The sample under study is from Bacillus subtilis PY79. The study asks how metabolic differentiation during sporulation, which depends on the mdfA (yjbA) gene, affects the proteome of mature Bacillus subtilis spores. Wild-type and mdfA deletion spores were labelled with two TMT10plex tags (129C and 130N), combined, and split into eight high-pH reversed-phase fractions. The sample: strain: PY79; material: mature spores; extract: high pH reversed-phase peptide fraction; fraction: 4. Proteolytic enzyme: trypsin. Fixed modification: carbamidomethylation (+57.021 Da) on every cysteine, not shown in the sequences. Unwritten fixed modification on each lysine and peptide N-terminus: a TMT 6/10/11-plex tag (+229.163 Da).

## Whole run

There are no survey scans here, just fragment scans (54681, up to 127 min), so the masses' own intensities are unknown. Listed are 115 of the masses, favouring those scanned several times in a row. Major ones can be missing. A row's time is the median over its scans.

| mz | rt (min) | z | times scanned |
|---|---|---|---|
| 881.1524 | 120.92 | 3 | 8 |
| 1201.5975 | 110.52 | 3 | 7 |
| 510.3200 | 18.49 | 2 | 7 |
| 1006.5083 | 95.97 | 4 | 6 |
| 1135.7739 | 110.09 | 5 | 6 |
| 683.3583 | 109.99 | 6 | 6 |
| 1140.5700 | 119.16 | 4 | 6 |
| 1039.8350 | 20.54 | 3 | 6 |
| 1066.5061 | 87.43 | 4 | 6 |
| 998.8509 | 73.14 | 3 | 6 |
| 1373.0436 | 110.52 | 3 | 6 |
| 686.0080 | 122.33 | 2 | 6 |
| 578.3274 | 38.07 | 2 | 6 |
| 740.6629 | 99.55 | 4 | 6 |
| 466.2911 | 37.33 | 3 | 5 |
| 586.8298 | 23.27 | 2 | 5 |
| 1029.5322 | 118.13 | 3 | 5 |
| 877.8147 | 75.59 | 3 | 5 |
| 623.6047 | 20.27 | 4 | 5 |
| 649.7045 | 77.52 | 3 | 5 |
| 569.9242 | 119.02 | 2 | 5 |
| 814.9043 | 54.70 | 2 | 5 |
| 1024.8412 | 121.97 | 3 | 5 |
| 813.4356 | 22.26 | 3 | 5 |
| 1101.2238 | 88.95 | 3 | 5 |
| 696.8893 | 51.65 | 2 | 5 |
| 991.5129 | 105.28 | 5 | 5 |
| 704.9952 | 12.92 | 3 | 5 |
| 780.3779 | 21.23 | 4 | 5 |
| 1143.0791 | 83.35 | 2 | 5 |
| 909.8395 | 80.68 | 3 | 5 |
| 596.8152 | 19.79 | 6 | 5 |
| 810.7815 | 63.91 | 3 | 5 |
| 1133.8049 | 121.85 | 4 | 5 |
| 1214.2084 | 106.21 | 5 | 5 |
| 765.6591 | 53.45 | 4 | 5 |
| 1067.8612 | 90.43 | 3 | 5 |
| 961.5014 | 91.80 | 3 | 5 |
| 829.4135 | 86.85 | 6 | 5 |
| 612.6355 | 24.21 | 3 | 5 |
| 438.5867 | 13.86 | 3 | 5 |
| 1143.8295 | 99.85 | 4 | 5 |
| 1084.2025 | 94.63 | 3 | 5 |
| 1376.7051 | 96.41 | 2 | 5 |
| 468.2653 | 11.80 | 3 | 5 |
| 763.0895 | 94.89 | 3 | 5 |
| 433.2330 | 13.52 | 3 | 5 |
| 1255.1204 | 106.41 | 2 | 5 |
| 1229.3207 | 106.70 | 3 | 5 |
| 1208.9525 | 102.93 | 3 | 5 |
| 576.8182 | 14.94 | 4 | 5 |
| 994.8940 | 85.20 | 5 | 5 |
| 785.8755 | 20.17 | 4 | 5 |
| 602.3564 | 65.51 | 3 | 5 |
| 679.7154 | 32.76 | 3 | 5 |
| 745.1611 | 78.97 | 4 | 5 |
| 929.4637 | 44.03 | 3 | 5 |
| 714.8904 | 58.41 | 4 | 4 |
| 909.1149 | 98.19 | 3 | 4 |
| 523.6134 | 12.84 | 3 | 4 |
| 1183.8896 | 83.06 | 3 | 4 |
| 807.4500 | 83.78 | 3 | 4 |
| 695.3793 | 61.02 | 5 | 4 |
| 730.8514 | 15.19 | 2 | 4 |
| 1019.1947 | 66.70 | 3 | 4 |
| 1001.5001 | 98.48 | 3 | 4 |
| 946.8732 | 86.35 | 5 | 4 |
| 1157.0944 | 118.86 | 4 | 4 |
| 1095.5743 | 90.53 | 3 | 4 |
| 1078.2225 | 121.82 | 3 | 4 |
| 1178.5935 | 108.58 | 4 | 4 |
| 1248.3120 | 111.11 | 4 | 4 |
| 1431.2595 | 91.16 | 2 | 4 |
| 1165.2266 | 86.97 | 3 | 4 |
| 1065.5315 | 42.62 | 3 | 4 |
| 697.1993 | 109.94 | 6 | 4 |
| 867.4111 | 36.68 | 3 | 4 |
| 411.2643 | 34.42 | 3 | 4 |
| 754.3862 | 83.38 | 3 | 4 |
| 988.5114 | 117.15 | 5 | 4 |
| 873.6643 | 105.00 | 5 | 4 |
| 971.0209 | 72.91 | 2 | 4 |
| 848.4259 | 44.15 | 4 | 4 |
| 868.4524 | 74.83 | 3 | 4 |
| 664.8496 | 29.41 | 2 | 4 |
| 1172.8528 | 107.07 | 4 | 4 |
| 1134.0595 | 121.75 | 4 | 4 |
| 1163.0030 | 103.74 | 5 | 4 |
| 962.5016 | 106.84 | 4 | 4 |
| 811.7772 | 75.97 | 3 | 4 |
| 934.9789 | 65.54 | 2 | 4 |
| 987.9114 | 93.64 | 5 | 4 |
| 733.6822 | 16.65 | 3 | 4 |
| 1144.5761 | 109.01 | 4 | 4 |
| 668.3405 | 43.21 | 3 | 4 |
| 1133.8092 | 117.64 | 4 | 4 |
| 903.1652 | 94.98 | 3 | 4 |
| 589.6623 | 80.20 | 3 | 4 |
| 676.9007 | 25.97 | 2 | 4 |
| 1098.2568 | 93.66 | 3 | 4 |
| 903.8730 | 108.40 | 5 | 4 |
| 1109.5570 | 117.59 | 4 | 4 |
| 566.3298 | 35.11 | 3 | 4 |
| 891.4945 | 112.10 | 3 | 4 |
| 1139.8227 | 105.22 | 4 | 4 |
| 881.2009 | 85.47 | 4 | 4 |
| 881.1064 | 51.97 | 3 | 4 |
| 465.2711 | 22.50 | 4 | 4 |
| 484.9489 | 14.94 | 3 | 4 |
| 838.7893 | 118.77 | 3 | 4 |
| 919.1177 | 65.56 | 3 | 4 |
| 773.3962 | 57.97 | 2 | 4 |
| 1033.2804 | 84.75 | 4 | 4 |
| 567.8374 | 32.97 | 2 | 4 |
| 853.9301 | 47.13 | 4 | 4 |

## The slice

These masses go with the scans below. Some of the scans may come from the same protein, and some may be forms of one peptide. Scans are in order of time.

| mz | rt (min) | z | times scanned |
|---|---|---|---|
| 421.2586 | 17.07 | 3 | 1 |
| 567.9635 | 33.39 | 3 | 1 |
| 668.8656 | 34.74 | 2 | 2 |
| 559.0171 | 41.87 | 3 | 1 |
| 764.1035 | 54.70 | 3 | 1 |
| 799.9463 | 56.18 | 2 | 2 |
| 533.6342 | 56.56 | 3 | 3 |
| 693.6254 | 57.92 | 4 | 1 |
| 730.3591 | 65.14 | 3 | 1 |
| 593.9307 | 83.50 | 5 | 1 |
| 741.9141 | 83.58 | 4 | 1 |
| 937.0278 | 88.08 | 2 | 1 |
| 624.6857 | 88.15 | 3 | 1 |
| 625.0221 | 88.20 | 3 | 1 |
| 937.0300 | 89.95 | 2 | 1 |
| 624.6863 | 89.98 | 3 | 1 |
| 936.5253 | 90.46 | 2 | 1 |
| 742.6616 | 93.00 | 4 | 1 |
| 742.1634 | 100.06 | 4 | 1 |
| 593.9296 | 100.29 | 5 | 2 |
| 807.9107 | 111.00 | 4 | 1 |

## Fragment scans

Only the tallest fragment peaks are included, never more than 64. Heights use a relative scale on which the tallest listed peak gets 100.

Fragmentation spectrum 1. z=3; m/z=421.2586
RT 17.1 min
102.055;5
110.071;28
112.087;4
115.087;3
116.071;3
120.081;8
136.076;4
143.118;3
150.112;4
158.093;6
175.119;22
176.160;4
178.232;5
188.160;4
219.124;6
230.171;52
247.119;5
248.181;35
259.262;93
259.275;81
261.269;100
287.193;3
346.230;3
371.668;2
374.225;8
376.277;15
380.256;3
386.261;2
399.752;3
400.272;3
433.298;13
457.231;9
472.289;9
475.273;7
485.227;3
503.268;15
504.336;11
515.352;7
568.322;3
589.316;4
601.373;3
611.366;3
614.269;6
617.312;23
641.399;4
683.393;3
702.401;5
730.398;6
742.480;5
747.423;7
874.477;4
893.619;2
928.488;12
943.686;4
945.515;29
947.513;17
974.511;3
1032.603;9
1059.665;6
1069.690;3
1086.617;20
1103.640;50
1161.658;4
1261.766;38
Peaks accounted for: 230.171 -> tag ion; 1261.766 -> p+; 617.312 -> b_4+; 175.119 -> y_1+; 503.268 -> b_3+; 374.225 -> b_2+; 475.273 -> a_3+; 515.352 -> y_2-NH3+; 730.398 -> b_5+; 158.093 -> y_1-NH3+; 702.401 -> a_5+; 102.055 -> imm(E); 742.480 -> y_4-NH3+; 112.087 -> imm(R-NH3); 589.316 -> a_4+; 380.256 -> y_4++; 346.230 -> a_2+; 287.193 -> b_1+
Ranking:
1. GSENLKR: 90%

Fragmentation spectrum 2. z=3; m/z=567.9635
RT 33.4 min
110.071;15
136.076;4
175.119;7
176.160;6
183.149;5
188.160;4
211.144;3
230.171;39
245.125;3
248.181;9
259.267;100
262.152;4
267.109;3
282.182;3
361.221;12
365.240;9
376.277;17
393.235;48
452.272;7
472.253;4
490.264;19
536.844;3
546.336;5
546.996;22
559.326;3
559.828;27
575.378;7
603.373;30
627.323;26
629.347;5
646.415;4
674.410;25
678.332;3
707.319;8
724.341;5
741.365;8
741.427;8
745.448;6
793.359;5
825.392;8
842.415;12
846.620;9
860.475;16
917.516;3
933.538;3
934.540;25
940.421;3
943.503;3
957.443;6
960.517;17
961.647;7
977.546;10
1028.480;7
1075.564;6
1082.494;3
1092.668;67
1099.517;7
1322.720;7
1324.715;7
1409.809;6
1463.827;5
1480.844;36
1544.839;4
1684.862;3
Peaks accounted for: 393.235 -> b_1+; 230.171 -> tag ion; 603.373 -> b_3+; 627.323 -> y_5+; 674.410 -> b_4+; 490.264 -> y_4+; 860.475 -> b_6+; 110.071 -> imm(H); 361.221 -> y_3+; 842.415 -> y_7+; 365.240 -> a_1+; 741.365 -> y_6+; 825.392 -> y_7-NH3+; 175.119 -> y_1+; 1028.480 -> y_9+; 1099.517 -> y_10+; 575.378 -> a_3+; 957.443 -> y_8+; 1075.564 -> b_8+; 745.448 -> b_5+; 724.341 -> y_6-NH3+; 136.076 -> imm(Y); 262.152 -> y_2+; 646.415 -> a_4+; 472.253 -> y_4-H2O+; 943.503 -> b_7-H2O+; 245.125 -> y_2-NH3+; 940.421 -> y_8-NH3+; 1082.494 -> y_10-NH3+; 282.182 -> int(PLA)
Ranking:
1. YPLAADTNHEVSR: 99%

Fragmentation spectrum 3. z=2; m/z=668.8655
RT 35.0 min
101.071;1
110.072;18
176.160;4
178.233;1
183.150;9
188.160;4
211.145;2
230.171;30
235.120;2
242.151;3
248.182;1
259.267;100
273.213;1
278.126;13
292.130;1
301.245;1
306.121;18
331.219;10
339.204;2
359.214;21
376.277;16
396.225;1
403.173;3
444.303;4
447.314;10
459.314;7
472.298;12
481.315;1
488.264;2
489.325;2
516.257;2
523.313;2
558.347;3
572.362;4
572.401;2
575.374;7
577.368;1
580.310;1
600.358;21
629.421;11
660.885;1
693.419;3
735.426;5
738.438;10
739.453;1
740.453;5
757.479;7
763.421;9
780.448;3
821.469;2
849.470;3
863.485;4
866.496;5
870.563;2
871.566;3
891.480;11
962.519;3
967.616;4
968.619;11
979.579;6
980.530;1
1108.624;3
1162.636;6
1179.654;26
Peaks accounted for: -
Ranking: unassigned

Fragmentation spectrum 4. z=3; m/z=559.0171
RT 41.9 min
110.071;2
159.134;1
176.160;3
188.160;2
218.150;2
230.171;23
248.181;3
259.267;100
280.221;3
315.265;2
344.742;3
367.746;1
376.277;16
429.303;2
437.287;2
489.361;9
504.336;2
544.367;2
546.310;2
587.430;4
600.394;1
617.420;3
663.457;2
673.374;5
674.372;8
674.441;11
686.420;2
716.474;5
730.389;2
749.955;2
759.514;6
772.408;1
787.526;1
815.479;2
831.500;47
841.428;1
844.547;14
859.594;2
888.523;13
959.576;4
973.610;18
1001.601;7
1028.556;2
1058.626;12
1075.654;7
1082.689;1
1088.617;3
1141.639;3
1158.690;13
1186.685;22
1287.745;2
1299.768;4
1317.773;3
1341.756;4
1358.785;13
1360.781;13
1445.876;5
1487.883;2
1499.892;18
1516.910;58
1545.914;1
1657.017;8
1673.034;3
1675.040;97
Peaks accounted for: 1675.040 -> p+; 831.500 -> b_3+; 230.171 -> tag ion; 1186.685 -> b_7+; 973.610 -> a_5+; 376.277 -> y_1+; 844.547 -> y_6+; 1158.690 -> a_7+; 888.523 -> b_4+; 1058.626 -> b_6+; 674.441 -> y_4+; 489.361 -> y_2+; 1001.601 -> b_5+; 716.474 -> b_2+; 1299.768 -> b_8+; 959.576 -> y_7+; 587.430 -> b_1+; 1088.617 -> y_8+; 617.420 -> y_3+; 600.394 -> y_3-NH3+; 787.526 -> y_5+
Ranking:
1. KEN(deam)GLGQLK: 99%

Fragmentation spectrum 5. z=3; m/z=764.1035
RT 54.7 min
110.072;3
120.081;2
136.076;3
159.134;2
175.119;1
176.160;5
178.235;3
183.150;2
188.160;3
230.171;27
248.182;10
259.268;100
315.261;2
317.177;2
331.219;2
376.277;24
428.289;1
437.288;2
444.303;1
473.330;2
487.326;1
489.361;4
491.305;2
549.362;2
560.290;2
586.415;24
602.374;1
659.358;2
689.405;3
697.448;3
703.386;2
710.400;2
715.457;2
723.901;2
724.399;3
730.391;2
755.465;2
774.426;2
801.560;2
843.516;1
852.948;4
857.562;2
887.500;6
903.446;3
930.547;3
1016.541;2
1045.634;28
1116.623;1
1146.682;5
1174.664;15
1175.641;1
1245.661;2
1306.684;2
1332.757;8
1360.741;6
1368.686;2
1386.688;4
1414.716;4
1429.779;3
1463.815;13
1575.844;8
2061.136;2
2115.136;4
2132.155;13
Peaks accounted for: 1045.634 -> b_5+; 230.171 -> tag ion; 586.415 -> y_3+; 376.277 -> y_1+; 1575.844 -> b_9+; 489.361 -> y_2+; 852.948 -> b_10++; 724.399 -> b_8++; 930.547 -> y_6+; 1429.779 -> b_8-H2O+; 697.448 -> y_4-H2O+; 715.457 -> y_4+; 331.219 -> b_1+; 801.560 -> b_3+; 1245.661 -> y_8+; 1116.623 -> y_7+; 444.303 -> b_2+; 843.516 -> y_5+
Ranking:
1. TLKEDEWSQEPIK: 99%

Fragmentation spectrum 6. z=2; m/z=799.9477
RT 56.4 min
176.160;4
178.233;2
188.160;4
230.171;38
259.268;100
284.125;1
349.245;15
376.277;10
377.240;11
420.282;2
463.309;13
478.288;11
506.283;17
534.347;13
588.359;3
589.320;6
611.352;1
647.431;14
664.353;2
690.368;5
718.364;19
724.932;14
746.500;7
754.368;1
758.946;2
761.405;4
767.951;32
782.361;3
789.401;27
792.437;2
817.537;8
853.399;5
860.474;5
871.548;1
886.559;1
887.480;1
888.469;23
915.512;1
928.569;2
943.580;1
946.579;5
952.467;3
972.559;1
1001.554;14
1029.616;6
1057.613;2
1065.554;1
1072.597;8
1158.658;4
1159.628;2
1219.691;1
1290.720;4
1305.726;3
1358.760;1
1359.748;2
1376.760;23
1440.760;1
Peaks accounted for: 230.171 -> tag ion; 767.951 -> p-CH4SO++; 789.401 -> b_5-CH4SO+; 888.469 -> b_6-CH4SO+; 718.364 -> b_4-CH4SO+; 506.283 -> b_2+; 349.245 -> a_1+; 647.431 -> y_4+; 1001.554 -> b_7-CH4SO+; 463.309 -> y_2+; 534.347 -> y_3+; 478.288 -> a_2+; 377.240 -> b_1+; 376.277 -> y_1+; 1072.597 -> b_8-CH4SO+; 817.537 -> y_6+; 746.500 -> y_5+; 589.320 -> b_3-CH4SO+; 1029.616 -> y_8-CH4SO+; 946.579 -> y_7+; 853.399 -> b_5+; 1158.658 -> y_9-CH4SO+; 782.361 -> b_4+; 952.467 -> b_6+; 1159.628 -> b_9-CH4SO+; 928.569 -> y_7-H2O+; 1065.554 -> b_7+; 754.368 -> a_4+
Ranking:
1. FEM(ox)EAVLASK: 99%

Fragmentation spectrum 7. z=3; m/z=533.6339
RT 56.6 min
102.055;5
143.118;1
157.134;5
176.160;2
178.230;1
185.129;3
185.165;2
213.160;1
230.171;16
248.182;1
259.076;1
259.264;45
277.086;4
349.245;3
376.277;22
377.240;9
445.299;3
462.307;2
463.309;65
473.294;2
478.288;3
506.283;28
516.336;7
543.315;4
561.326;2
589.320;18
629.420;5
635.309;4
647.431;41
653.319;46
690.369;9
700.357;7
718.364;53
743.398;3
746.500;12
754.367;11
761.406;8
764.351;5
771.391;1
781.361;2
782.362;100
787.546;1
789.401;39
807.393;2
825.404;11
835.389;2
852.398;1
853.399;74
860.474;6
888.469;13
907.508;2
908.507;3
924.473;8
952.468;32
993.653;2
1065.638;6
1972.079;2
Same neutral mass as scan 6, at another charge and at about the same time. The peaks in common include scan 6's b_2+, b_4+, b_5+, b_6+, y_1+, y_2+, y_4+ and y_5+.
Peaks accounted for: 782.362 -> b_4+; 853.399 -> b_5+; 463.309 -> y_2+; 718.364 -> b_4-CH4SO+; 653.319 -> b_3+; 647.431 -> y_4+; 789.401 -> b_5-CH4SO+; 952.468 -> b_6+; 506.283 -> b_2+; 376.277 -> y_1+; 589.320 -> b_3-CH4SO+; 230.171 -> tag ion; 888.469 -> b_6-CH4SO+; 746.500 -> y_5+; 825.404 -> a_5+; 754.367 -> a_4+; 377.240 -> b_1+; 924.473 -> a_6+; 516.336 -> y_3-H2O+; 764.351 -> b_4-H2O+; 629.420 -> y_4-H2O+; 157.134 -> int(LA-CO); 102.055 -> imm(E); 277.086 -> int(EM(ox)); 635.309 -> b_3-H2O+; 185.129 -> int(LA); 349.245 -> a_1+; 445.299 -> y_2-H2O+; 478.288 -> a_2+; 185.165 -> int(VL-CO); 835.389 -> b_5-H2O+; 259.076 -> int(EM(ox)-H2O); 213.160 -> int(VL)
Ranking:
1. FEM(ox)EAVLASK: 99%

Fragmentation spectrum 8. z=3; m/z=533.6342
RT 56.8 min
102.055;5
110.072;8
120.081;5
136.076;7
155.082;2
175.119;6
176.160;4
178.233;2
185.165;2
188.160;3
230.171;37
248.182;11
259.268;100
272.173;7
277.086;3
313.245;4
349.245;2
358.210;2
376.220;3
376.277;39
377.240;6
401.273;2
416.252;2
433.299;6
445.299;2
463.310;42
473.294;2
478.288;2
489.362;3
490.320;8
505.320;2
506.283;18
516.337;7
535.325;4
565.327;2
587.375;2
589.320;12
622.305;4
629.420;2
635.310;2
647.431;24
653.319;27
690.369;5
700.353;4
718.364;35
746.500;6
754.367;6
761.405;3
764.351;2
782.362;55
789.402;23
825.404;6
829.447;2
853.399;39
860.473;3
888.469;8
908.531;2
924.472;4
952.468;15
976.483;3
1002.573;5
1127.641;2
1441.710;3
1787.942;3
Same neutral mass as scan 6, at another charge and at about the same time. Recurring here: that scan's b_2+, b_4+, b_5+, b_6+, y_1+, y_2+, y_4+ and y_5+.
Peaks accounted for: 782.362 -> b_4+; 463.310 -> y_2+; 853.399 -> b_5+; 376.277 -> y_1+; 230.171 -> tag ion; 718.364 -> b_4-CH4SO+; 653.319 -> b_3+; 647.431 -> y_4+; 789.402 -> b_5-CH4SO+; 506.283 -> b_2+; 952.468 -> b_6+; 589.320 -> b_3-CH4SO+; 888.469 -> b_6-CH4SO+; 516.337 -> y_3-H2O+; 754.367 -> a_4+; 377.240 -> b_1+; 746.500 -> y_5+; 825.404 -> a_5+; 102.055 -> imm(E); 120.081 -> imm(F); 924.472 -> a_6+; 277.086 -> int(EM(ox)); 349.245 -> a_1+; 635.310 -> b_3-H2O+; 629.420 -> y_4-H2O+; 764.351 -> b_4-H2O+; 478.288 -> a_2+; 445.299 -> y_2-H2O+
Ranking:
1. FEM(ox)EAVLASK: 99%

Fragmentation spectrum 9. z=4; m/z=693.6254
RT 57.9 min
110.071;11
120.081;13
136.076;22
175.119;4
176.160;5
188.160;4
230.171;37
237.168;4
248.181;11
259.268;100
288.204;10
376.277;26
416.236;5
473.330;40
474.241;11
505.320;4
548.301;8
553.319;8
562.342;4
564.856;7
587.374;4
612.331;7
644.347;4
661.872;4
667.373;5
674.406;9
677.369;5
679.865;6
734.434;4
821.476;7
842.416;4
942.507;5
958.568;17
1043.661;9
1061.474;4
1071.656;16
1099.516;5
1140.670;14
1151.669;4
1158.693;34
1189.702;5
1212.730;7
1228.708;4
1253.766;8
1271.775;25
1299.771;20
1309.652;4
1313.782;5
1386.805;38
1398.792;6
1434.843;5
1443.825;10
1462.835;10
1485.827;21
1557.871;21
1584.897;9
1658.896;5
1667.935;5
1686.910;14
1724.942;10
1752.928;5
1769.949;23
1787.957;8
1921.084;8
Peaks accounted for: 473.330 -> y_2+; 230.171 -> tag ion; 1158.693 -> b_7+; 376.277 -> y_1+; 1271.775 -> b_8+; 1769.949 -> b_13-NH3+; 136.076 -> imm(Y); 958.568 -> b_5+; 1071.656 -> b_6+; 120.081 -> imm(F); 1043.661 -> a_6+; 674.406 -> y_4+; 1253.766 -> b_8-H2O+; 821.476 -> y_5+; 416.236 -> b_2+; 237.168 -> y_2++; 587.374 -> y_3+
Ranking:
1. ADKGQISINGNETYFSNPK selected as M+1: 90%

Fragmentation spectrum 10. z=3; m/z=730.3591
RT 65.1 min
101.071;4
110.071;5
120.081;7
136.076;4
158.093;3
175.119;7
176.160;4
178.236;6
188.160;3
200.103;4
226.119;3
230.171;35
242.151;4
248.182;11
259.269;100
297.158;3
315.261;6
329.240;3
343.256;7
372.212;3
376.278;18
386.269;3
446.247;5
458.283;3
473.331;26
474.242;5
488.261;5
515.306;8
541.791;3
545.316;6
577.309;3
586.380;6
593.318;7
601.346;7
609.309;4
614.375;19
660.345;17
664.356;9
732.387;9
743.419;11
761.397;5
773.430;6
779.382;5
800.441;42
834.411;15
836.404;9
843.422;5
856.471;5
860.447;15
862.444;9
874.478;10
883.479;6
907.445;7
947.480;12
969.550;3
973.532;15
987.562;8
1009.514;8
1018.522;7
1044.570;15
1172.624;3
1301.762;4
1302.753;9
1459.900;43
Peaks accounted for: 230.171 -> tag ion; 862.444 -> y_8+; 836.404 -> b_6+; 664.356 -> b_4+; 1009.514 -> y_9+; 907.445 -> b_7+; 175.119 -> y_1+; 593.318 -> b_3+; 120.081 -> imm(F); 779.382 -> b_5+; 446.247 -> b_2+; 761.397 -> y_7+; 158.093 -> y_1-NH3+
Ranking:
1. SEFAN(deam)GACLFTSNSNAIR: 90%

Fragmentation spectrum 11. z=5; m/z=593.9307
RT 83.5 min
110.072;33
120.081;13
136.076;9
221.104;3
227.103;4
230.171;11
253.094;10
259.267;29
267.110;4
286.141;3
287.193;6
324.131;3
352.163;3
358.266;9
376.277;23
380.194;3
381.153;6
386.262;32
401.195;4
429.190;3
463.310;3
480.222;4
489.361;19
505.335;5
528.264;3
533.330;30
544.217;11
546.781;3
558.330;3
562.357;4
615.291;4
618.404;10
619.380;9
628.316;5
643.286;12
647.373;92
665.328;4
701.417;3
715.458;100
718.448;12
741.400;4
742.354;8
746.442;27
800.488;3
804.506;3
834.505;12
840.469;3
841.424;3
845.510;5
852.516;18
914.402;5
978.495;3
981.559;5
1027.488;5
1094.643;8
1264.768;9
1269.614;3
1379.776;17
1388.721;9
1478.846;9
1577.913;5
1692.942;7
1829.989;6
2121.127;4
Peaks accounted for: 715.458 -> y_4+; 647.373 -> b_4+; 110.072 -> imm(H); 386.262 -> b_2+; 533.330 -> b_3+; 746.442 -> b_5+; 376.277 -> y_1+; 489.361 -> y_2+; 852.516 -> y_5+; 1379.776 -> y_10+; 120.081 -> imm(F); 834.505 -> y_5-H2O+; 718.448 -> a_5+; 230.171 -> tag ion; 618.404 -> y_3+; 253.094 -> int(HD); 1478.846 -> y_11+; 358.266 -> a_2+; 136.076 -> imm(Y); 619.380 -> a_4+; 1388.721 -> b_11+; 1094.643 -> y_7+; 1692.942 -> y_13+; 381.153 -> int(GAHD); 287.193 -> b_1+; 1829.989 -> y_14+; 845.510 -> b_6+; 981.559 -> y_6+; 505.335 -> a_3+; 1577.913 -> y_12+; 227.103 -> int(PE); 2121.127 -> y_17+; 267.110 -> int(EH); 380.194 -> int(LEH); 352.163 -> int(HDV); 429.190 -> int(YGAH); 324.131 -> int(AHD); 286.141 -> int(N(deam)GI)
Ranking:
1. GVFNVVYGAHDVVN(deam)GILEHPEIK: 98%

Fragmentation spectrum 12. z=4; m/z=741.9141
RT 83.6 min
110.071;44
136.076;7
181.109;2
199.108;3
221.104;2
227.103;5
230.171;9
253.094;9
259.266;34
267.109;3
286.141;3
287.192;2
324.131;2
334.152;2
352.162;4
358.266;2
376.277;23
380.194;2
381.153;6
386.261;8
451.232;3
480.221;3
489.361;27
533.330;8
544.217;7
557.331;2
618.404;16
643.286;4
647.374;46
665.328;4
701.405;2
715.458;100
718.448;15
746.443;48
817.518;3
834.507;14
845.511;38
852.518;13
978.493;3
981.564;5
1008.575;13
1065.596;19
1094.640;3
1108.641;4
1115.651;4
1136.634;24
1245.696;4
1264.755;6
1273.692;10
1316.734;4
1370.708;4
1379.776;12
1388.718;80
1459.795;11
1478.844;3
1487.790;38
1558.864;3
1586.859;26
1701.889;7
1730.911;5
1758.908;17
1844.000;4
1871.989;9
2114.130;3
Compared with scan 11, this peptide measures about 0.99 Da lighter. The peaks in common include scan 11's b_11+, y_1+, y_2+, y_3+, y_4+, y_5+, y_6+ and y_7+.
Peaks accounted for: 715.458 -> y_4+; 1388.718 -> b_11+; 746.443 -> b_5+; 647.374 -> b_4+; 110.071 -> imm(H); 845.511 -> b_6+; 1487.790 -> b_12+; 489.361 -> y_2+; 1586.859 -> b_13+; 1136.634 -> b_9+; 376.277 -> y_1+; 1065.596 -> b_8+; 618.404 -> y_3+; 718.448 -> a_5+; 834.507 -> y_5-H2O+; 852.518 -> y_5+; 1008.575 -> b_7+; 1459.795 -> a_12+; 1273.692 -> b_10+; 253.094 -> int(HD); 230.171 -> tag ion; 533.330 -> b_3+; 386.261 -> b_2+; 136.076 -> imm(Y); 1264.755 -> y_9+; 381.153 -> int(GAHD); 227.103 -> int(PE); 981.564 -> y_6+; 1245.696 -> a_10+; 1108.641 -> a_9+; 1370.708 -> b_11-H2O+; 352.162 -> int(HDV); 1094.640 -> y_7+; 199.108 -> int(PE-CO); 267.109 -> int(EH); 817.518 -> a_6+; 1558.864 -> a_13+; 451.232 -> int(HDVV); 324.131 -> int(AHD); 358.266 -> a_2+; 287.192 -> b_1+; 380.194 -> int(LEH)
Ranking:
1. GVFNVVYGAHDVVNGILEHPEIK: 99%

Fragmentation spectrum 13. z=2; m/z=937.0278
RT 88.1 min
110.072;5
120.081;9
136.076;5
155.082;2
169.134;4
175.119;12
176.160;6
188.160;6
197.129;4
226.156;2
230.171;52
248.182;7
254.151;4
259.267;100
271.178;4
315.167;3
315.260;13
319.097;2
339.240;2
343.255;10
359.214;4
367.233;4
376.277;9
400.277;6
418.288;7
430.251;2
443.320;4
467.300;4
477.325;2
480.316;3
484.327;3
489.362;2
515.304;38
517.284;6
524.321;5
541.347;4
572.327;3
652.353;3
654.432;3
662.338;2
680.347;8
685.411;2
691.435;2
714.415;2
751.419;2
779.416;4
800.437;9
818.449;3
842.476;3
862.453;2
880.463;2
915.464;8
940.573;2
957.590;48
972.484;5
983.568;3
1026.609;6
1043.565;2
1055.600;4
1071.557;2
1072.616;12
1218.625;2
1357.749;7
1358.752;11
Peaks accounted for: 230.171 -> tag ion; 957.590 -> y_9+; 515.304 -> b_3+; 315.260 -> a_1+; 1072.616 -> y_10+; 175.119 -> y_1+; 1358.752 -> y_13+ M+1; 343.255 -> b_1+; 120.081 -> imm(F); 800.437 -> b_6+; 915.464 -> b_7+; 1357.749 -> y_13+; 400.277 -> b_2+; 524.321 -> y_5-NH3+; 972.484 -> b_8+; 271.178 -> y_2-NH3+; 467.300 -> y_4-NH3+; 197.129 -> int(PV); 367.233 -> int(LGPV); 541.347 -> y_5+; 1055.600 -> y_10-NH3+; 169.134 -> int(PV-CO); 254.151 -> int(GPV); 484.327 -> y_4+; 572.327 -> b_4+; 654.432 -> y_6+; 155.082 -> int(GP); 685.411 -> b_5+; 1218.625 -> b_10+; 940.573 -> y_9-NH3+; 1071.557 -> b_9+; 1043.565 -> a_9+
Ranking:
1. IGN(deam)GLDDGVFLGPVIR selected as M+1: 90%

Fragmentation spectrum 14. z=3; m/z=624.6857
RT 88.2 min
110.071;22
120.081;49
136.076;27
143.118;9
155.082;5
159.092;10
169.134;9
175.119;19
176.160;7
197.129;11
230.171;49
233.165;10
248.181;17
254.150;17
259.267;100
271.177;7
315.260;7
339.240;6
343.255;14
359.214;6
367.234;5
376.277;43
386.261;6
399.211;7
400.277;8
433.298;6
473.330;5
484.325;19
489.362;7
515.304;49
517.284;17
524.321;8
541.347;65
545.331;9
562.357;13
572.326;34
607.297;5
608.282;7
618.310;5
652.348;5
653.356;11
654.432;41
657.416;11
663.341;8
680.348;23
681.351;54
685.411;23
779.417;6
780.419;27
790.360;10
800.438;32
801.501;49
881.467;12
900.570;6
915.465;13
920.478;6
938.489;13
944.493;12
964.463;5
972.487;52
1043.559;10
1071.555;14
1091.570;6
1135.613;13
Peaks accounted for: 541.347 -> y_5+; 972.487 -> b_8+; 230.171 -> tag ion; 120.081 -> imm(F); 801.501 -> y_7+; 515.304 -> b_3+; 654.432 -> y_6+; 572.326 -> b_4+; 800.438 -> b_6+; 685.411 -> b_5+; 484.325 -> y_4+; 175.119 -> y_1+; 254.150 -> int(GPV); 1071.555 -> b_9+; 343.255 -> b_1+; 915.465 -> b_7+; 944.493 -> a_8+; 197.129 -> int(PV); 657.416 -> a_5+; 1043.559 -> a_9+; 169.134 -> int(PV-CO); 400.277 -> b_2+; 524.321 -> y_5-NH3+; 271.177 -> y_5++; 315.260 -> a_1+; 900.570 -> y_8+; 155.082 -> int(GP); 367.234 -> int(LGPV)
Ranking:
1. IGN(deam)GLDDGVFLGPVIR: 99%

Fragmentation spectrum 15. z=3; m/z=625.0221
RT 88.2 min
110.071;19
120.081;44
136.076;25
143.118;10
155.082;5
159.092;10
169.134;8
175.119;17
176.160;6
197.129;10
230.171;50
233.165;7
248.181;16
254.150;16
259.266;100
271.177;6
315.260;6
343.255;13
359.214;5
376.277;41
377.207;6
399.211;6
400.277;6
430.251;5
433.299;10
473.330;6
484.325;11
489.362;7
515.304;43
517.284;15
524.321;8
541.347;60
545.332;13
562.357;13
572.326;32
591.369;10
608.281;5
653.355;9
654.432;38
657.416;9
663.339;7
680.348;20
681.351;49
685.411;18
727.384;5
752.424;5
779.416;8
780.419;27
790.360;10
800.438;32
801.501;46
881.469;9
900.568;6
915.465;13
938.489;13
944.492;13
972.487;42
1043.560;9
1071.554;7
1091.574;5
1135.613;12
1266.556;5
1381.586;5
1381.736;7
Peaks accounted for: 541.347 -> y_5+; 230.171 -> tag ion; 801.501 -> y_7+; 120.081 -> imm(F); 515.304 -> b_3+; 972.487 -> b_8+; 654.432 -> y_6+; 800.438 -> b_6+; 572.326 -> b_4+; 685.411 -> b_5+; 175.119 -> y_1+; 254.150 -> int(GPV); 915.465 -> b_7+; 944.492 -> a_8+; 343.255 -> b_1+; 484.325 -> y_4+; 197.129 -> int(PV); 657.416 -> a_5+; 1043.560 -> a_9+; 524.321 -> y_5-NH3+; 169.134 -> int(PV-CO); 1071.554 -> b_9+; 315.260 -> a_1+; 400.277 -> b_2+; 271.177 -> y_5++; 900.568 -> y_8+; 155.082 -> int(GP)
Ranking:
1. IGN(deam)GLDDGVFLGPVIR selected as M+1: 90%

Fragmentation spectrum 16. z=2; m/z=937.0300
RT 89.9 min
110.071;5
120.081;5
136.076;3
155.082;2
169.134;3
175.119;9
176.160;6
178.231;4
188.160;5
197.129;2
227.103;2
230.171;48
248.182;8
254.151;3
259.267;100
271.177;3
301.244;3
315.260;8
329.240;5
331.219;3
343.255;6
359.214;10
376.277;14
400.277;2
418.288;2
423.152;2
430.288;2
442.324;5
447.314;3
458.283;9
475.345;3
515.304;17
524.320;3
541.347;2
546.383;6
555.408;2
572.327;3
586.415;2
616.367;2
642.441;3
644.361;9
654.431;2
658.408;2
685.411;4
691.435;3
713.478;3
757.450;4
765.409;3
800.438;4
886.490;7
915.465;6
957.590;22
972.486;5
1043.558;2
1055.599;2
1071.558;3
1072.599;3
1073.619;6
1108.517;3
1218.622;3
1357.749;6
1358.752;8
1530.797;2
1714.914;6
Peaks accounted for: 230.171 -> tag ion; 957.590 -> y_9+; 515.304 -> b_3+; 175.119 -> y_1+; 315.260 -> a_1+; 1358.752 -> y_13+ M+1; 343.255 -> b_1+; 915.465 -> b_7+; 1357.749 -> y_13+; 120.081 -> imm(F); 972.486 -> b_8+; 800.438 -> b_6+; 685.411 -> b_5+; 524.320 -> y_5-NH3+; 271.177 -> y_2-NH3+; 572.327 -> b_4+; 765.409 -> y_15++; 254.151 -> int(GPV); 1071.558 -> b_9+; 1218.622 -> b_10+; 541.347 -> y_5+; 400.277 -> b_2+; 1055.599 -> y_10-NH3+; 1043.558 -> a_9+; 654.431 -> y_6+
Ranking:
1. IGN(deam)GLDDGVFLGPVIR selected as M+1: 90%

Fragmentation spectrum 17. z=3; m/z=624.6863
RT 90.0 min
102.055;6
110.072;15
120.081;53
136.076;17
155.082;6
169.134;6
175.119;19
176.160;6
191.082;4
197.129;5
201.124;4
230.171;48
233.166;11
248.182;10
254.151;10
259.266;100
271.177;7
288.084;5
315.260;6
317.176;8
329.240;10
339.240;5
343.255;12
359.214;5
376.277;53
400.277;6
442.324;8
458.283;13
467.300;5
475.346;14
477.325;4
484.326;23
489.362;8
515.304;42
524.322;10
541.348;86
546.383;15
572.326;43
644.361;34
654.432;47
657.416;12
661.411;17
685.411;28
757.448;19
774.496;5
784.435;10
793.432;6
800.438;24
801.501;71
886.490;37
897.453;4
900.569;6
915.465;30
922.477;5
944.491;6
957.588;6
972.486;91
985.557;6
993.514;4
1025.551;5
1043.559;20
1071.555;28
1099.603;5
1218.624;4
The same precursor as scan 14, but 2 min later. The peaks in common include scan 14's b_9+, y_1+, y_4+, y_5+, y_5++, y_6+, y_7+ and y_8+.
Peaks accounted for: 972.486 -> b_8+; 541.348 -> y_5+; 801.501 -> y_7+; 120.081 -> imm(F); 230.171 -> tag ion; 654.432 -> y_6+; 572.326 -> b_4+; 515.304 -> b_3+; 915.465 -> b_7+; 1071.555 -> b_9+; 685.411 -> b_5+; 800.438 -> b_6+; 484.326 -> y_4+; 1043.559 -> a_9+; 175.119 -> y_1+; 657.416 -> a_5+; 343.255 -> b_1+; 524.322 -> y_5-NH3+; 254.151 -> int(GPV); 271.177 -> y_5++; 169.134 -> int(PV-CO); 400.277 -> b_2+; 944.491 -> a_8+; 900.569 -> y_8+; 957.588 -> y_9+; 155.082 -> int(GP); 315.260 -> a_1+; 467.300 -> y_4-NH3+; 197.129 -> int(PV); 288.084 -> int(DDG); 897.453 -> b_7-H2O+; 1218.624 -> b_10+
Ranking:
1. IGN(deam)GLDDGVFLGPVIR: 99%

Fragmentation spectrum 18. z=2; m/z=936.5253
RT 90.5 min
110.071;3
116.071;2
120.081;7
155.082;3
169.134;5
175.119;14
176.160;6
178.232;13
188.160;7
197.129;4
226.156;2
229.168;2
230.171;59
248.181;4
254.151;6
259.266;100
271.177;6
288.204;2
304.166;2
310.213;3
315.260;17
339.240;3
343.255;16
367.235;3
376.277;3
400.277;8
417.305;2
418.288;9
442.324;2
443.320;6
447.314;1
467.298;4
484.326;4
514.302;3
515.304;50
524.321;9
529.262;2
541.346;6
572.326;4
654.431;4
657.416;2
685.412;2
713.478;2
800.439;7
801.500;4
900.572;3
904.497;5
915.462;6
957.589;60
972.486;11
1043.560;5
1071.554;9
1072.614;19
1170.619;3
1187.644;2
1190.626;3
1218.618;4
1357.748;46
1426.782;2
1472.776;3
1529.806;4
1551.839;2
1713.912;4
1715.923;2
The same neutral mass as scan 14, at another charge, but 2 min later. Shared peaks include scan 14's b_8+, b_9+, y_1+, y_4+, y_5+, y_6+, y_7+ and y_8+.
Peaks accounted for: 957.589 -> y_9+; 230.171 -> tag ion; 515.304 -> b_3+; 1357.748 -> y_13+; 1072.614 -> y_10+; 315.260 -> a_1+; 343.255 -> b_1+; 175.119 -> y_1+; 972.486 -> b_8+; 1071.554 -> b_9+; 524.321 -> y_5-NH3+; 400.277 -> b_2+; 800.439 -> b_6+; 120.081 -> imm(F); 541.346 -> y_5+; 915.462 -> b_7+; 271.177 -> y_2-NH3+; 254.151 -> int(GPV); 169.134 -> int(PV-CO); 1043.560 -> a_9+; 467.298 -> y_4-NH3+; 801.500 -> y_7+; 1218.618 -> b_10+; 484.326 -> y_4+; 197.129 -> int(PV); 654.431 -> y_6+; 572.326 -> b_4+; 1529.806 -> y_15+; 1472.776 -> y_14+; 367.235 -> int(LGPV); 155.082 -> int(GP); 1170.619 -> y_11-NH3+; 1190.626 -> a_10+; 310.213 -> int(PVI); 900.572 -> y_8+; 685.412 -> b_5+; 1187.644 -> y_11+; 304.166 -> int(GVF); 657.416 -> a_5+; 288.204 -> y_2+
Ranking:
1. IGN(deam)GLDDGVFLGPVIR: 99%

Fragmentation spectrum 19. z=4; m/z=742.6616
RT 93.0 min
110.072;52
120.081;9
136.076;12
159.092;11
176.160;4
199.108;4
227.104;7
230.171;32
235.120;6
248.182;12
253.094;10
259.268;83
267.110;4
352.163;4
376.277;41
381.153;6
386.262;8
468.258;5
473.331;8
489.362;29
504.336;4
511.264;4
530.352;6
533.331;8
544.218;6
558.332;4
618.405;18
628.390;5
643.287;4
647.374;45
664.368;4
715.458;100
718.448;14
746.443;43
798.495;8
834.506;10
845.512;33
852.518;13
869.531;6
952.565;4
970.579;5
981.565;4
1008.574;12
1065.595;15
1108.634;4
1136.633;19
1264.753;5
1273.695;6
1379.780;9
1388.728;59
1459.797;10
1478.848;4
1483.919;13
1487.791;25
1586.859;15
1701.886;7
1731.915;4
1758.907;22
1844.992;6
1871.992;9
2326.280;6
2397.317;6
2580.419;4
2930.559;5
Peaks accounted for: 715.458 -> y_4+; 1388.728 -> b_11+; 110.072 -> imm(H); 647.374 -> b_4+; 746.443 -> b_5+; 376.277 -> y_1+; 845.512 -> b_6+; 230.171 -> tag ion; 489.362 -> y_2+; 1487.791 -> b_12+; 1758.907 -> b_15+; 1136.633 -> b_9+; 618.405 -> y_3+; 1586.859 -> b_13+; 1065.595 -> b_8+; 718.448 -> a_5+; 852.518 -> y_5+; 136.076 -> imm(Y); 1008.574 -> b_7+; 253.094 -> int(HD); 1459.797 -> a_12+; 834.506 -> y_5-H2O+; 120.081 -> imm(F); 1379.780 -> y_10+; 1871.992 -> b_16+; 533.331 -> b_3+; 386.262 -> b_2+; 1701.886 -> b_14+; 227.104 -> int(PE); 235.120 -> int(HP); 381.153 -> int(GAHD); 1273.695 -> b_10+; 1264.753 -> y_9+; 199.108 -> int(PE-CO); 981.565 -> y_6+; 352.163 -> int(HDV); 1108.634 -> a_9+; 1478.848 -> y_11+; 267.110 -> int(EH)
Ranking:
1. GVFNVVYGAHDVVN(deam)GILEHPEIK selected as M+2: 90%

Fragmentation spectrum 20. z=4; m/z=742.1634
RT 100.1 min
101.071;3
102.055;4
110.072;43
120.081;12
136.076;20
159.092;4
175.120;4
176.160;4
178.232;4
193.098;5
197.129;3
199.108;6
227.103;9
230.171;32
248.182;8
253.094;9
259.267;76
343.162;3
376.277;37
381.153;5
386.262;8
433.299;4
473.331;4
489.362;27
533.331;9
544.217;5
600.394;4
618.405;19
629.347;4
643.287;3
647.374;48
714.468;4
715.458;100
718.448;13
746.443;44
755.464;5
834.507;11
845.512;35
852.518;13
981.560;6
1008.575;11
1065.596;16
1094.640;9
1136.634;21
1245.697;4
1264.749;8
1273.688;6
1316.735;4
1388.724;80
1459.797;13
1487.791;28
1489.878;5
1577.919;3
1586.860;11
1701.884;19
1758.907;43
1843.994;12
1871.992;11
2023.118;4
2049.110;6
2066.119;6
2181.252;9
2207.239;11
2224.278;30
The same neutral mass as scan 11, at another charge, but 17 min later. Recurring here: that scan's y_1+, y_2+, y_3+, y_4+, y_5+, y_6+, y_7+ and y_12+.
Peaks accounted for: 715.458 -> y_4+; 1388.724 -> b_11+; 647.374 -> b_4+; 746.443 -> b_5+; 1758.907 -> b_15+; 110.072 -> imm(H); 376.277 -> y_1+; 845.512 -> b_6+; 230.171 -> tag ion; 1487.791 -> b_12+; 489.362 -> y_2+; 1136.634 -> b_9+; 136.076 -> imm(Y); 618.405 -> y_3+; 1701.884 -> b_14+; 1065.596 -> b_8+; 718.448 -> a_5+; 852.518 -> y_5+; 1459.797 -> a_12+; 120.081 -> imm(F); 1843.994 -> a_16+; 1871.992 -> b_16+; 1586.860 -> b_13+; 834.507 -> y_5-H2O+; 1008.575 -> b_7+; 533.331 -> b_3+; 227.103 -> int(PE); 1094.640 -> y_7+; 253.094 -> int(HD); 386.262 -> b_2+; 1264.749 -> y_9+; 1273.688 -> b_10+; 199.108 -> int(PE-CO); 981.560 -> y_6+; 381.153 -> int(GAHD); 1245.697 -> a_10+; 600.394 -> y_3-H2O+; 102.055 -> imm(E); 1577.919 -> y_12+
Ranking:
1. GVFNVVYGAHDVVN(deam)GILEHPEIK: 98%

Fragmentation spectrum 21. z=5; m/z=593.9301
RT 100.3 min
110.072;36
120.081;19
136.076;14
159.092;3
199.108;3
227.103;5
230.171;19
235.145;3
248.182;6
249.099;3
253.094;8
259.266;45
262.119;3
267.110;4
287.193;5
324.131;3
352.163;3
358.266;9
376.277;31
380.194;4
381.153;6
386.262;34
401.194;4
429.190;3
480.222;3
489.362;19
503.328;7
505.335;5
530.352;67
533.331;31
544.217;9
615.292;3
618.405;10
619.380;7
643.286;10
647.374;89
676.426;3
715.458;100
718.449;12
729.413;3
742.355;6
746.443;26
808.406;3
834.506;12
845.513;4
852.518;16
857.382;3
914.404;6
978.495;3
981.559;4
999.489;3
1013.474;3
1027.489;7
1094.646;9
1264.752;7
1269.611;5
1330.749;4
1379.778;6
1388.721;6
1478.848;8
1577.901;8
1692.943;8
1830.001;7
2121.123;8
Same precursor as scan 11, but 17 min later. The peaks in common include that scan's y_5+, y_6+, y_7+, y_10+, y_11+, y_13+, y_14+ and y_17+.
Peaks accounted for: 715.458 -> y_4+; 647.374 -> b_4+; 110.072 -> imm(H); 386.262 -> b_2+; 533.331 -> b_3+; 376.277 -> y_1+; 746.443 -> b_5+; 120.081 -> imm(F); 489.362 -> y_2+; 230.171 -> tag ion; 852.518 -> y_5+; 136.076 -> imm(Y); 718.449 -> a_5+; 834.506 -> y_5-H2O+; 618.405 -> y_3+; 358.266 -> a_2+; 1094.646 -> y_7+; 253.094 -> int(HD); 2121.123 -> y_17+; 1692.943 -> y_13+; 1478.848 -> y_11+; 619.380 -> a_4+; 1830.001 -> y_14+; 1264.752 -> y_9+; 381.153 -> int(GAHD); 1388.721 -> b_11+; 1379.778 -> y_10+; 505.335 -> a_3+; 287.193 -> b_1+; 227.103 -> int(PE); 981.559 -> y_6+; 845.513 -> b_6+; 267.110 -> int(EH); 380.194 -> int(LEH); 324.131 -> int(AHD); 262.119 -> int(FN); 249.099 -> int(EH-H2O); 429.190 -> int(YGAH); 352.163 -> int(HDV); 729.413 -> b_5-NH3+; 199.108 -> int(PE-CO)
Ranking:
1. GVFNVVYGAHDVVN(deam)GILEHPEIK: 99%

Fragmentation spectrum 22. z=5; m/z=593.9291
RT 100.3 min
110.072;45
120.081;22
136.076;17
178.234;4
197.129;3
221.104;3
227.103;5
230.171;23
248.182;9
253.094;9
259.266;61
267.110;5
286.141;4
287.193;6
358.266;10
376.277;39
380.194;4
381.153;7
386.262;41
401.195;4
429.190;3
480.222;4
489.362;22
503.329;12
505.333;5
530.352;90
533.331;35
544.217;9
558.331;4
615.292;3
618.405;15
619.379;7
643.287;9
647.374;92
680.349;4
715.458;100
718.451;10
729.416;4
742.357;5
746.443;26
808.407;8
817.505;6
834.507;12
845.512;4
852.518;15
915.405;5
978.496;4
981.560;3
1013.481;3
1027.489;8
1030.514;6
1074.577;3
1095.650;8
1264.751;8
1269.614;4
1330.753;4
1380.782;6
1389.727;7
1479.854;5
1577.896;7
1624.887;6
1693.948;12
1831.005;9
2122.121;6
Same precursor as scan 21 and at about the same time. The peaks in common include that scan's b_6+, y_1+, y_2+, y_3+, y_4+, y_5+, y_6+ and y_9+.
Peaks accounted for: 715.458 -> y_4+; 647.374 -> b_4+; 110.072 -> imm(H); 386.262 -> b_2+; 376.277 -> y_1+; 533.331 -> b_3+; 746.443 -> b_5+; 230.171 -> tag ion; 120.081 -> imm(F); 489.362 -> y_2+; 136.076 -> imm(Y); 852.518 -> y_5+; 618.405 -> y_3+; 834.507 -> y_5-H2O+; 718.451 -> a_5+; 358.266 -> a_2+; 253.094 -> int(HD); 1264.751 -> y_9+; 619.379 -> a_4+; 381.153 -> int(GAHD); 287.193 -> b_1+; 505.333 -> a_3+; 267.110 -> int(EH); 227.103 -> int(PE); 380.194 -> int(LEH); 845.512 -> b_6+; 286.141 -> int(N(deam)GI); 729.416 -> b_5-NH3+; 981.560 -> y_6+; 429.190 -> int(YGAH)
Ranking:
1. GVFNVVYGAHDVVN(deam)GILEHPEIK: 90%

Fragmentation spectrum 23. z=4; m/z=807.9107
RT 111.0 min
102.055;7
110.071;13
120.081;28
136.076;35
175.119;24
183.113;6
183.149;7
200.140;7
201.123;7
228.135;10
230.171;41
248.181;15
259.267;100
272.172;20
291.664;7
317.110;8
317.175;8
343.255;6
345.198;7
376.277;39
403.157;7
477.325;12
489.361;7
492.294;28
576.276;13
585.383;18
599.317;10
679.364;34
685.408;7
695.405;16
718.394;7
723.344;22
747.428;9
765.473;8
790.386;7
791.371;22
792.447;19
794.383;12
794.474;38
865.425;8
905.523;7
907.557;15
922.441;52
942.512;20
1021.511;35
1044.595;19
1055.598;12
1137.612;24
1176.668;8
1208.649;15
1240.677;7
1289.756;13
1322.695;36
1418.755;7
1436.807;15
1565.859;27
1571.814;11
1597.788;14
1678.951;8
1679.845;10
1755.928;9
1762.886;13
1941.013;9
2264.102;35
Peaks accounted for: 922.441 -> y_10+; 230.171 -> tag ion; 794.474 -> b_5+; 1322.695 -> b_10+; 1021.511 -> y_11+; 120.081 -> imm(F); 1137.612 -> b_8+; 175.119 -> y_1+; 723.344 -> y_7+; 695.405 -> b_4+; 907.557 -> b_6+; 1208.649 -> b_9+; 1762.886 -> b_14-H2O+; 110.071 -> imm(H); 576.276 -> y_6+; 794.383 -> y_8+; 228.135 -> int(VGA); 1679.845 -> b_13+; 865.425 -> y_9+; 718.394 -> b_11++; 1418.755 -> b_11-NH3+; 102.055 -> imm(E); 291.664 -> b_3++
Ranking:
1. NHTIVLN(deam)DANLEDTVTNIVGAAFGSAGER: 95%

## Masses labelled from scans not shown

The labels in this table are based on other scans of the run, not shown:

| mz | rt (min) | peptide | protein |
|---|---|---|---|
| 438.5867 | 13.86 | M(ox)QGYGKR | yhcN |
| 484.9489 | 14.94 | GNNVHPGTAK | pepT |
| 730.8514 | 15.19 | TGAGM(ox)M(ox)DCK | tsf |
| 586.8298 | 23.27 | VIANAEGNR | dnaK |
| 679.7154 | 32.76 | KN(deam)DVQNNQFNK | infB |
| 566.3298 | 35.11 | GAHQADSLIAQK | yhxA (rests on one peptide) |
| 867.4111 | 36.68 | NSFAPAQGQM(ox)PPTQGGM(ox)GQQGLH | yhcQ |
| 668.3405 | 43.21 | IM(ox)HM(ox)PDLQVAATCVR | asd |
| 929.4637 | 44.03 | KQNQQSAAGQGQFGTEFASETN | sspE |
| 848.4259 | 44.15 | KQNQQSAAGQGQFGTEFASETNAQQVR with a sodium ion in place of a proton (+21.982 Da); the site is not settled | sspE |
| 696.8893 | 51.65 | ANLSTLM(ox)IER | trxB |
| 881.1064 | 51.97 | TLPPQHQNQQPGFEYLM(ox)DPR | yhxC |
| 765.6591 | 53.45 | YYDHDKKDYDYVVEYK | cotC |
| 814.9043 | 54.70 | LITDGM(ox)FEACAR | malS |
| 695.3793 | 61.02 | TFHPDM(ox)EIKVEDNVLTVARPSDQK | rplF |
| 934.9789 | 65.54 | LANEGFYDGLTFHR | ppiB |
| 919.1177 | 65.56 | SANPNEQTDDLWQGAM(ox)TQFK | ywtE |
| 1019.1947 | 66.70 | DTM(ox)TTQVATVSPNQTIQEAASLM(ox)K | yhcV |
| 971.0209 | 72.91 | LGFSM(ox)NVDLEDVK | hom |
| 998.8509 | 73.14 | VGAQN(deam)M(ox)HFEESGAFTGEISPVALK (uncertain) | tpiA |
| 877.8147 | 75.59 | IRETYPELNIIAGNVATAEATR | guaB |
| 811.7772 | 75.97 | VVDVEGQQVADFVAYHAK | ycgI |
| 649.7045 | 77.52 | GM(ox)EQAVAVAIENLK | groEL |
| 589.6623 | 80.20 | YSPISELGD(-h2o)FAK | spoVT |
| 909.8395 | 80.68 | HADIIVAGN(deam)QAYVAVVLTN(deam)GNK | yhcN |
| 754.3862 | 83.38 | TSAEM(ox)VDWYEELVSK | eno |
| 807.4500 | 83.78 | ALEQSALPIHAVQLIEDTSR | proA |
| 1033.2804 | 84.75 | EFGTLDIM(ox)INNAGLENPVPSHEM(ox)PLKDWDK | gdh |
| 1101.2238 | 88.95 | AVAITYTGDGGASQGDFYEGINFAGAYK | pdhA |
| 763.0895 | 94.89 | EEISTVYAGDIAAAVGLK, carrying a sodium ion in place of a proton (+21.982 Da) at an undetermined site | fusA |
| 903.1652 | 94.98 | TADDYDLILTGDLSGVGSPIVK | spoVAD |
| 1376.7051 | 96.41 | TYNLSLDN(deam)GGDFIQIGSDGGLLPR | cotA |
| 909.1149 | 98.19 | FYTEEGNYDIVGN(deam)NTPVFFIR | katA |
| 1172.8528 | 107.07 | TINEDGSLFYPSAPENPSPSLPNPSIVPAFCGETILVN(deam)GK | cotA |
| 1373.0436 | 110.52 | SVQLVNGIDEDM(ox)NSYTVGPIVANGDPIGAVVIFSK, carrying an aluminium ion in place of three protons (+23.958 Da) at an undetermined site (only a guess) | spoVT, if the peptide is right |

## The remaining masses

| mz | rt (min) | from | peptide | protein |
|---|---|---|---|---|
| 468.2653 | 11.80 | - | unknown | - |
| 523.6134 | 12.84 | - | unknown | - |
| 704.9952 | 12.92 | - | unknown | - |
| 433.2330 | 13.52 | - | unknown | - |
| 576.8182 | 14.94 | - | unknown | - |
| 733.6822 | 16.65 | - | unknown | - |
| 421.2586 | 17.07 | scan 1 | GSENLKR | iolA |
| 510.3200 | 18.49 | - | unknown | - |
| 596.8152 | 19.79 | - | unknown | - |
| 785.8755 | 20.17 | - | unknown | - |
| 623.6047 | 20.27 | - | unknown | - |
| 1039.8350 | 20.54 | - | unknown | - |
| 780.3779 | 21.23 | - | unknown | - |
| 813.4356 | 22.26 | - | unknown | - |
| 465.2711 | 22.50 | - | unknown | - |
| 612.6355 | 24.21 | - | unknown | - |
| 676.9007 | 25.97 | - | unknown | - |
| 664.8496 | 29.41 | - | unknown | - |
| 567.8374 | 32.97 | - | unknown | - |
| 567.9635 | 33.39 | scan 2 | YPLAADTNHEVSR | ykuU |
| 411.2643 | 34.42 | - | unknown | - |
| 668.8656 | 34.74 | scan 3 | unknown | - |
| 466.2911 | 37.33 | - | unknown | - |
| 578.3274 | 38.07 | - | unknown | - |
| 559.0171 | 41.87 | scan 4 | KEN(deam)GLGQLK | ykuU |
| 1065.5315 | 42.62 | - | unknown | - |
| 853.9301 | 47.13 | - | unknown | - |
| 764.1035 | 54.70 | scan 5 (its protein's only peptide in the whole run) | TLKEDEWSQEPIK | yacD (rests on one peptide) |
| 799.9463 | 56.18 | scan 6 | FEM(ox)EAVLASK | ykuU |
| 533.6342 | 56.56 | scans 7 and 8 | FEM(ox)EAVLASK | ykuU |
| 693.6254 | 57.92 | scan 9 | ADKGQISINGNETYFSNPK selected as M+1 | rbsA |
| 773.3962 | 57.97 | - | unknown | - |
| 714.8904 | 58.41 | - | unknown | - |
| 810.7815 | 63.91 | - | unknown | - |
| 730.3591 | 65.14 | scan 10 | SEFAN(deam)GACLFTSNSNAIR | iolA |
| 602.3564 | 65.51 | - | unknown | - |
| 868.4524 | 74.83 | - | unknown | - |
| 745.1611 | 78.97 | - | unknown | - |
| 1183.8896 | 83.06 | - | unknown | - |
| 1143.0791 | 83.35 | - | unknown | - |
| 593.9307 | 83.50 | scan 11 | GVFNVVYGAHDVVN(deam)GILEHPEIK | iolA |
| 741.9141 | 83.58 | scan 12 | GVFNVVYGAHDVVNGILEHPEIK | iolA |
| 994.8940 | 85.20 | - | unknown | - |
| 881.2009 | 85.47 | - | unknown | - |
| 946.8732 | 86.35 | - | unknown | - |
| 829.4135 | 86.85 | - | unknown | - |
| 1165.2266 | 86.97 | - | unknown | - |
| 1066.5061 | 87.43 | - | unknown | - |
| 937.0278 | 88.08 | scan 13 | IGN(deam)GLDDGVFLGPVIR selected as M+1 | iolA |
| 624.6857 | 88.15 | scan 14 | IGN(deam)GLDDGVFLGPVIR | iolA |
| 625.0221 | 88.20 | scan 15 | IGN(deam)GLDDGVFLGPVIR selected as M+1 | iolA |
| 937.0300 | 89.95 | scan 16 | IGN(deam)GLDDGVFLGPVIR selected as M+1 | iolA |
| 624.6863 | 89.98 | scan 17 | IGN(deam)GLDDGVFLGPVIR | iolA |
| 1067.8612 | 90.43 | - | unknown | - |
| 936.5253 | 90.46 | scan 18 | IGN(deam)GLDDGVFLGPVIR | iolA |
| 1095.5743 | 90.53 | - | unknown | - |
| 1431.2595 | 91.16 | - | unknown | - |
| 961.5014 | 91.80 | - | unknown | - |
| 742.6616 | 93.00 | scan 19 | GVFNVVYGAHDVVN(deam)GILEHPEIK selected as M+2 | iolA |
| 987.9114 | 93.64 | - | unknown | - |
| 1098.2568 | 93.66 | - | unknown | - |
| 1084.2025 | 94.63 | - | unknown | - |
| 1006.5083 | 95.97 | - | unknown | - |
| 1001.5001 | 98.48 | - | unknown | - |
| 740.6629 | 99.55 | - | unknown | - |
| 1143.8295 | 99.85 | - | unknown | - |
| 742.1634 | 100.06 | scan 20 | GVFNVVYGAHDVVN(deam)GILEHPEIK | iolA |
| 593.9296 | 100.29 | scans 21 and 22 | GVFNVVYGAHDVVN(deam)GILEHPEIK | iolA |
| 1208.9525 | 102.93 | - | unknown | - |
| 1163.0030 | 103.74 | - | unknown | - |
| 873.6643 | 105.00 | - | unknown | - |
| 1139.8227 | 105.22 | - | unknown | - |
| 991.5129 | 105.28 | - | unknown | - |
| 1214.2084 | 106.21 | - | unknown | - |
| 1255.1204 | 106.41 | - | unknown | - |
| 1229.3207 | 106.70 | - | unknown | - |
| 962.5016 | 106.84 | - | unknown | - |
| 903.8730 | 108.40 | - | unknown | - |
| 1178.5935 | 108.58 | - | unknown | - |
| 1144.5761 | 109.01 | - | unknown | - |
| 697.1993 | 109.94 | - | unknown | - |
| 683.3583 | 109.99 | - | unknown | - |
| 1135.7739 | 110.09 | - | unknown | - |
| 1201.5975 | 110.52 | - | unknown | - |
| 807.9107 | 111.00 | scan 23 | NHTIVLN(deam)DANLEDTVTNIVGAAFGSAGER | iolA |
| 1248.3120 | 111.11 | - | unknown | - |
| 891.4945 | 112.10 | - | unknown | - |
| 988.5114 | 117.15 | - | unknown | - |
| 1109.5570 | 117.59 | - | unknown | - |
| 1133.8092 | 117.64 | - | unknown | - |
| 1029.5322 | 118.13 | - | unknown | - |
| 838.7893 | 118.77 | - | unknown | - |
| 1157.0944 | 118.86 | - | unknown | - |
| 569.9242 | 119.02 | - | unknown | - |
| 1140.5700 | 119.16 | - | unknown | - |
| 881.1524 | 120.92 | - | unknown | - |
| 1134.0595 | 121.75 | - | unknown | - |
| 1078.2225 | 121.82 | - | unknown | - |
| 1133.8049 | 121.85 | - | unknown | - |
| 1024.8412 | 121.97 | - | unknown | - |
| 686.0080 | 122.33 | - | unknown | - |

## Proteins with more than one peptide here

- Scans 1, 10, 11, 12, 13, 14, 15, 16, 17, 18, 19, 20, 21, 22 and 23: 5 peptides of Malonate-semialdehyde dehydrogenase (iolA, P42412). These scans cover residues 200-222, 240-246, 255-283, 313-328 and 406-423 of its 487 residues.
- Scans 2, 4, 6, 7 and 8: 3 peptides of Putative peroxiredoxin YkuU (ykuU, O34564). These scans cover residues 13-22 and 93-114 of its 180 residues.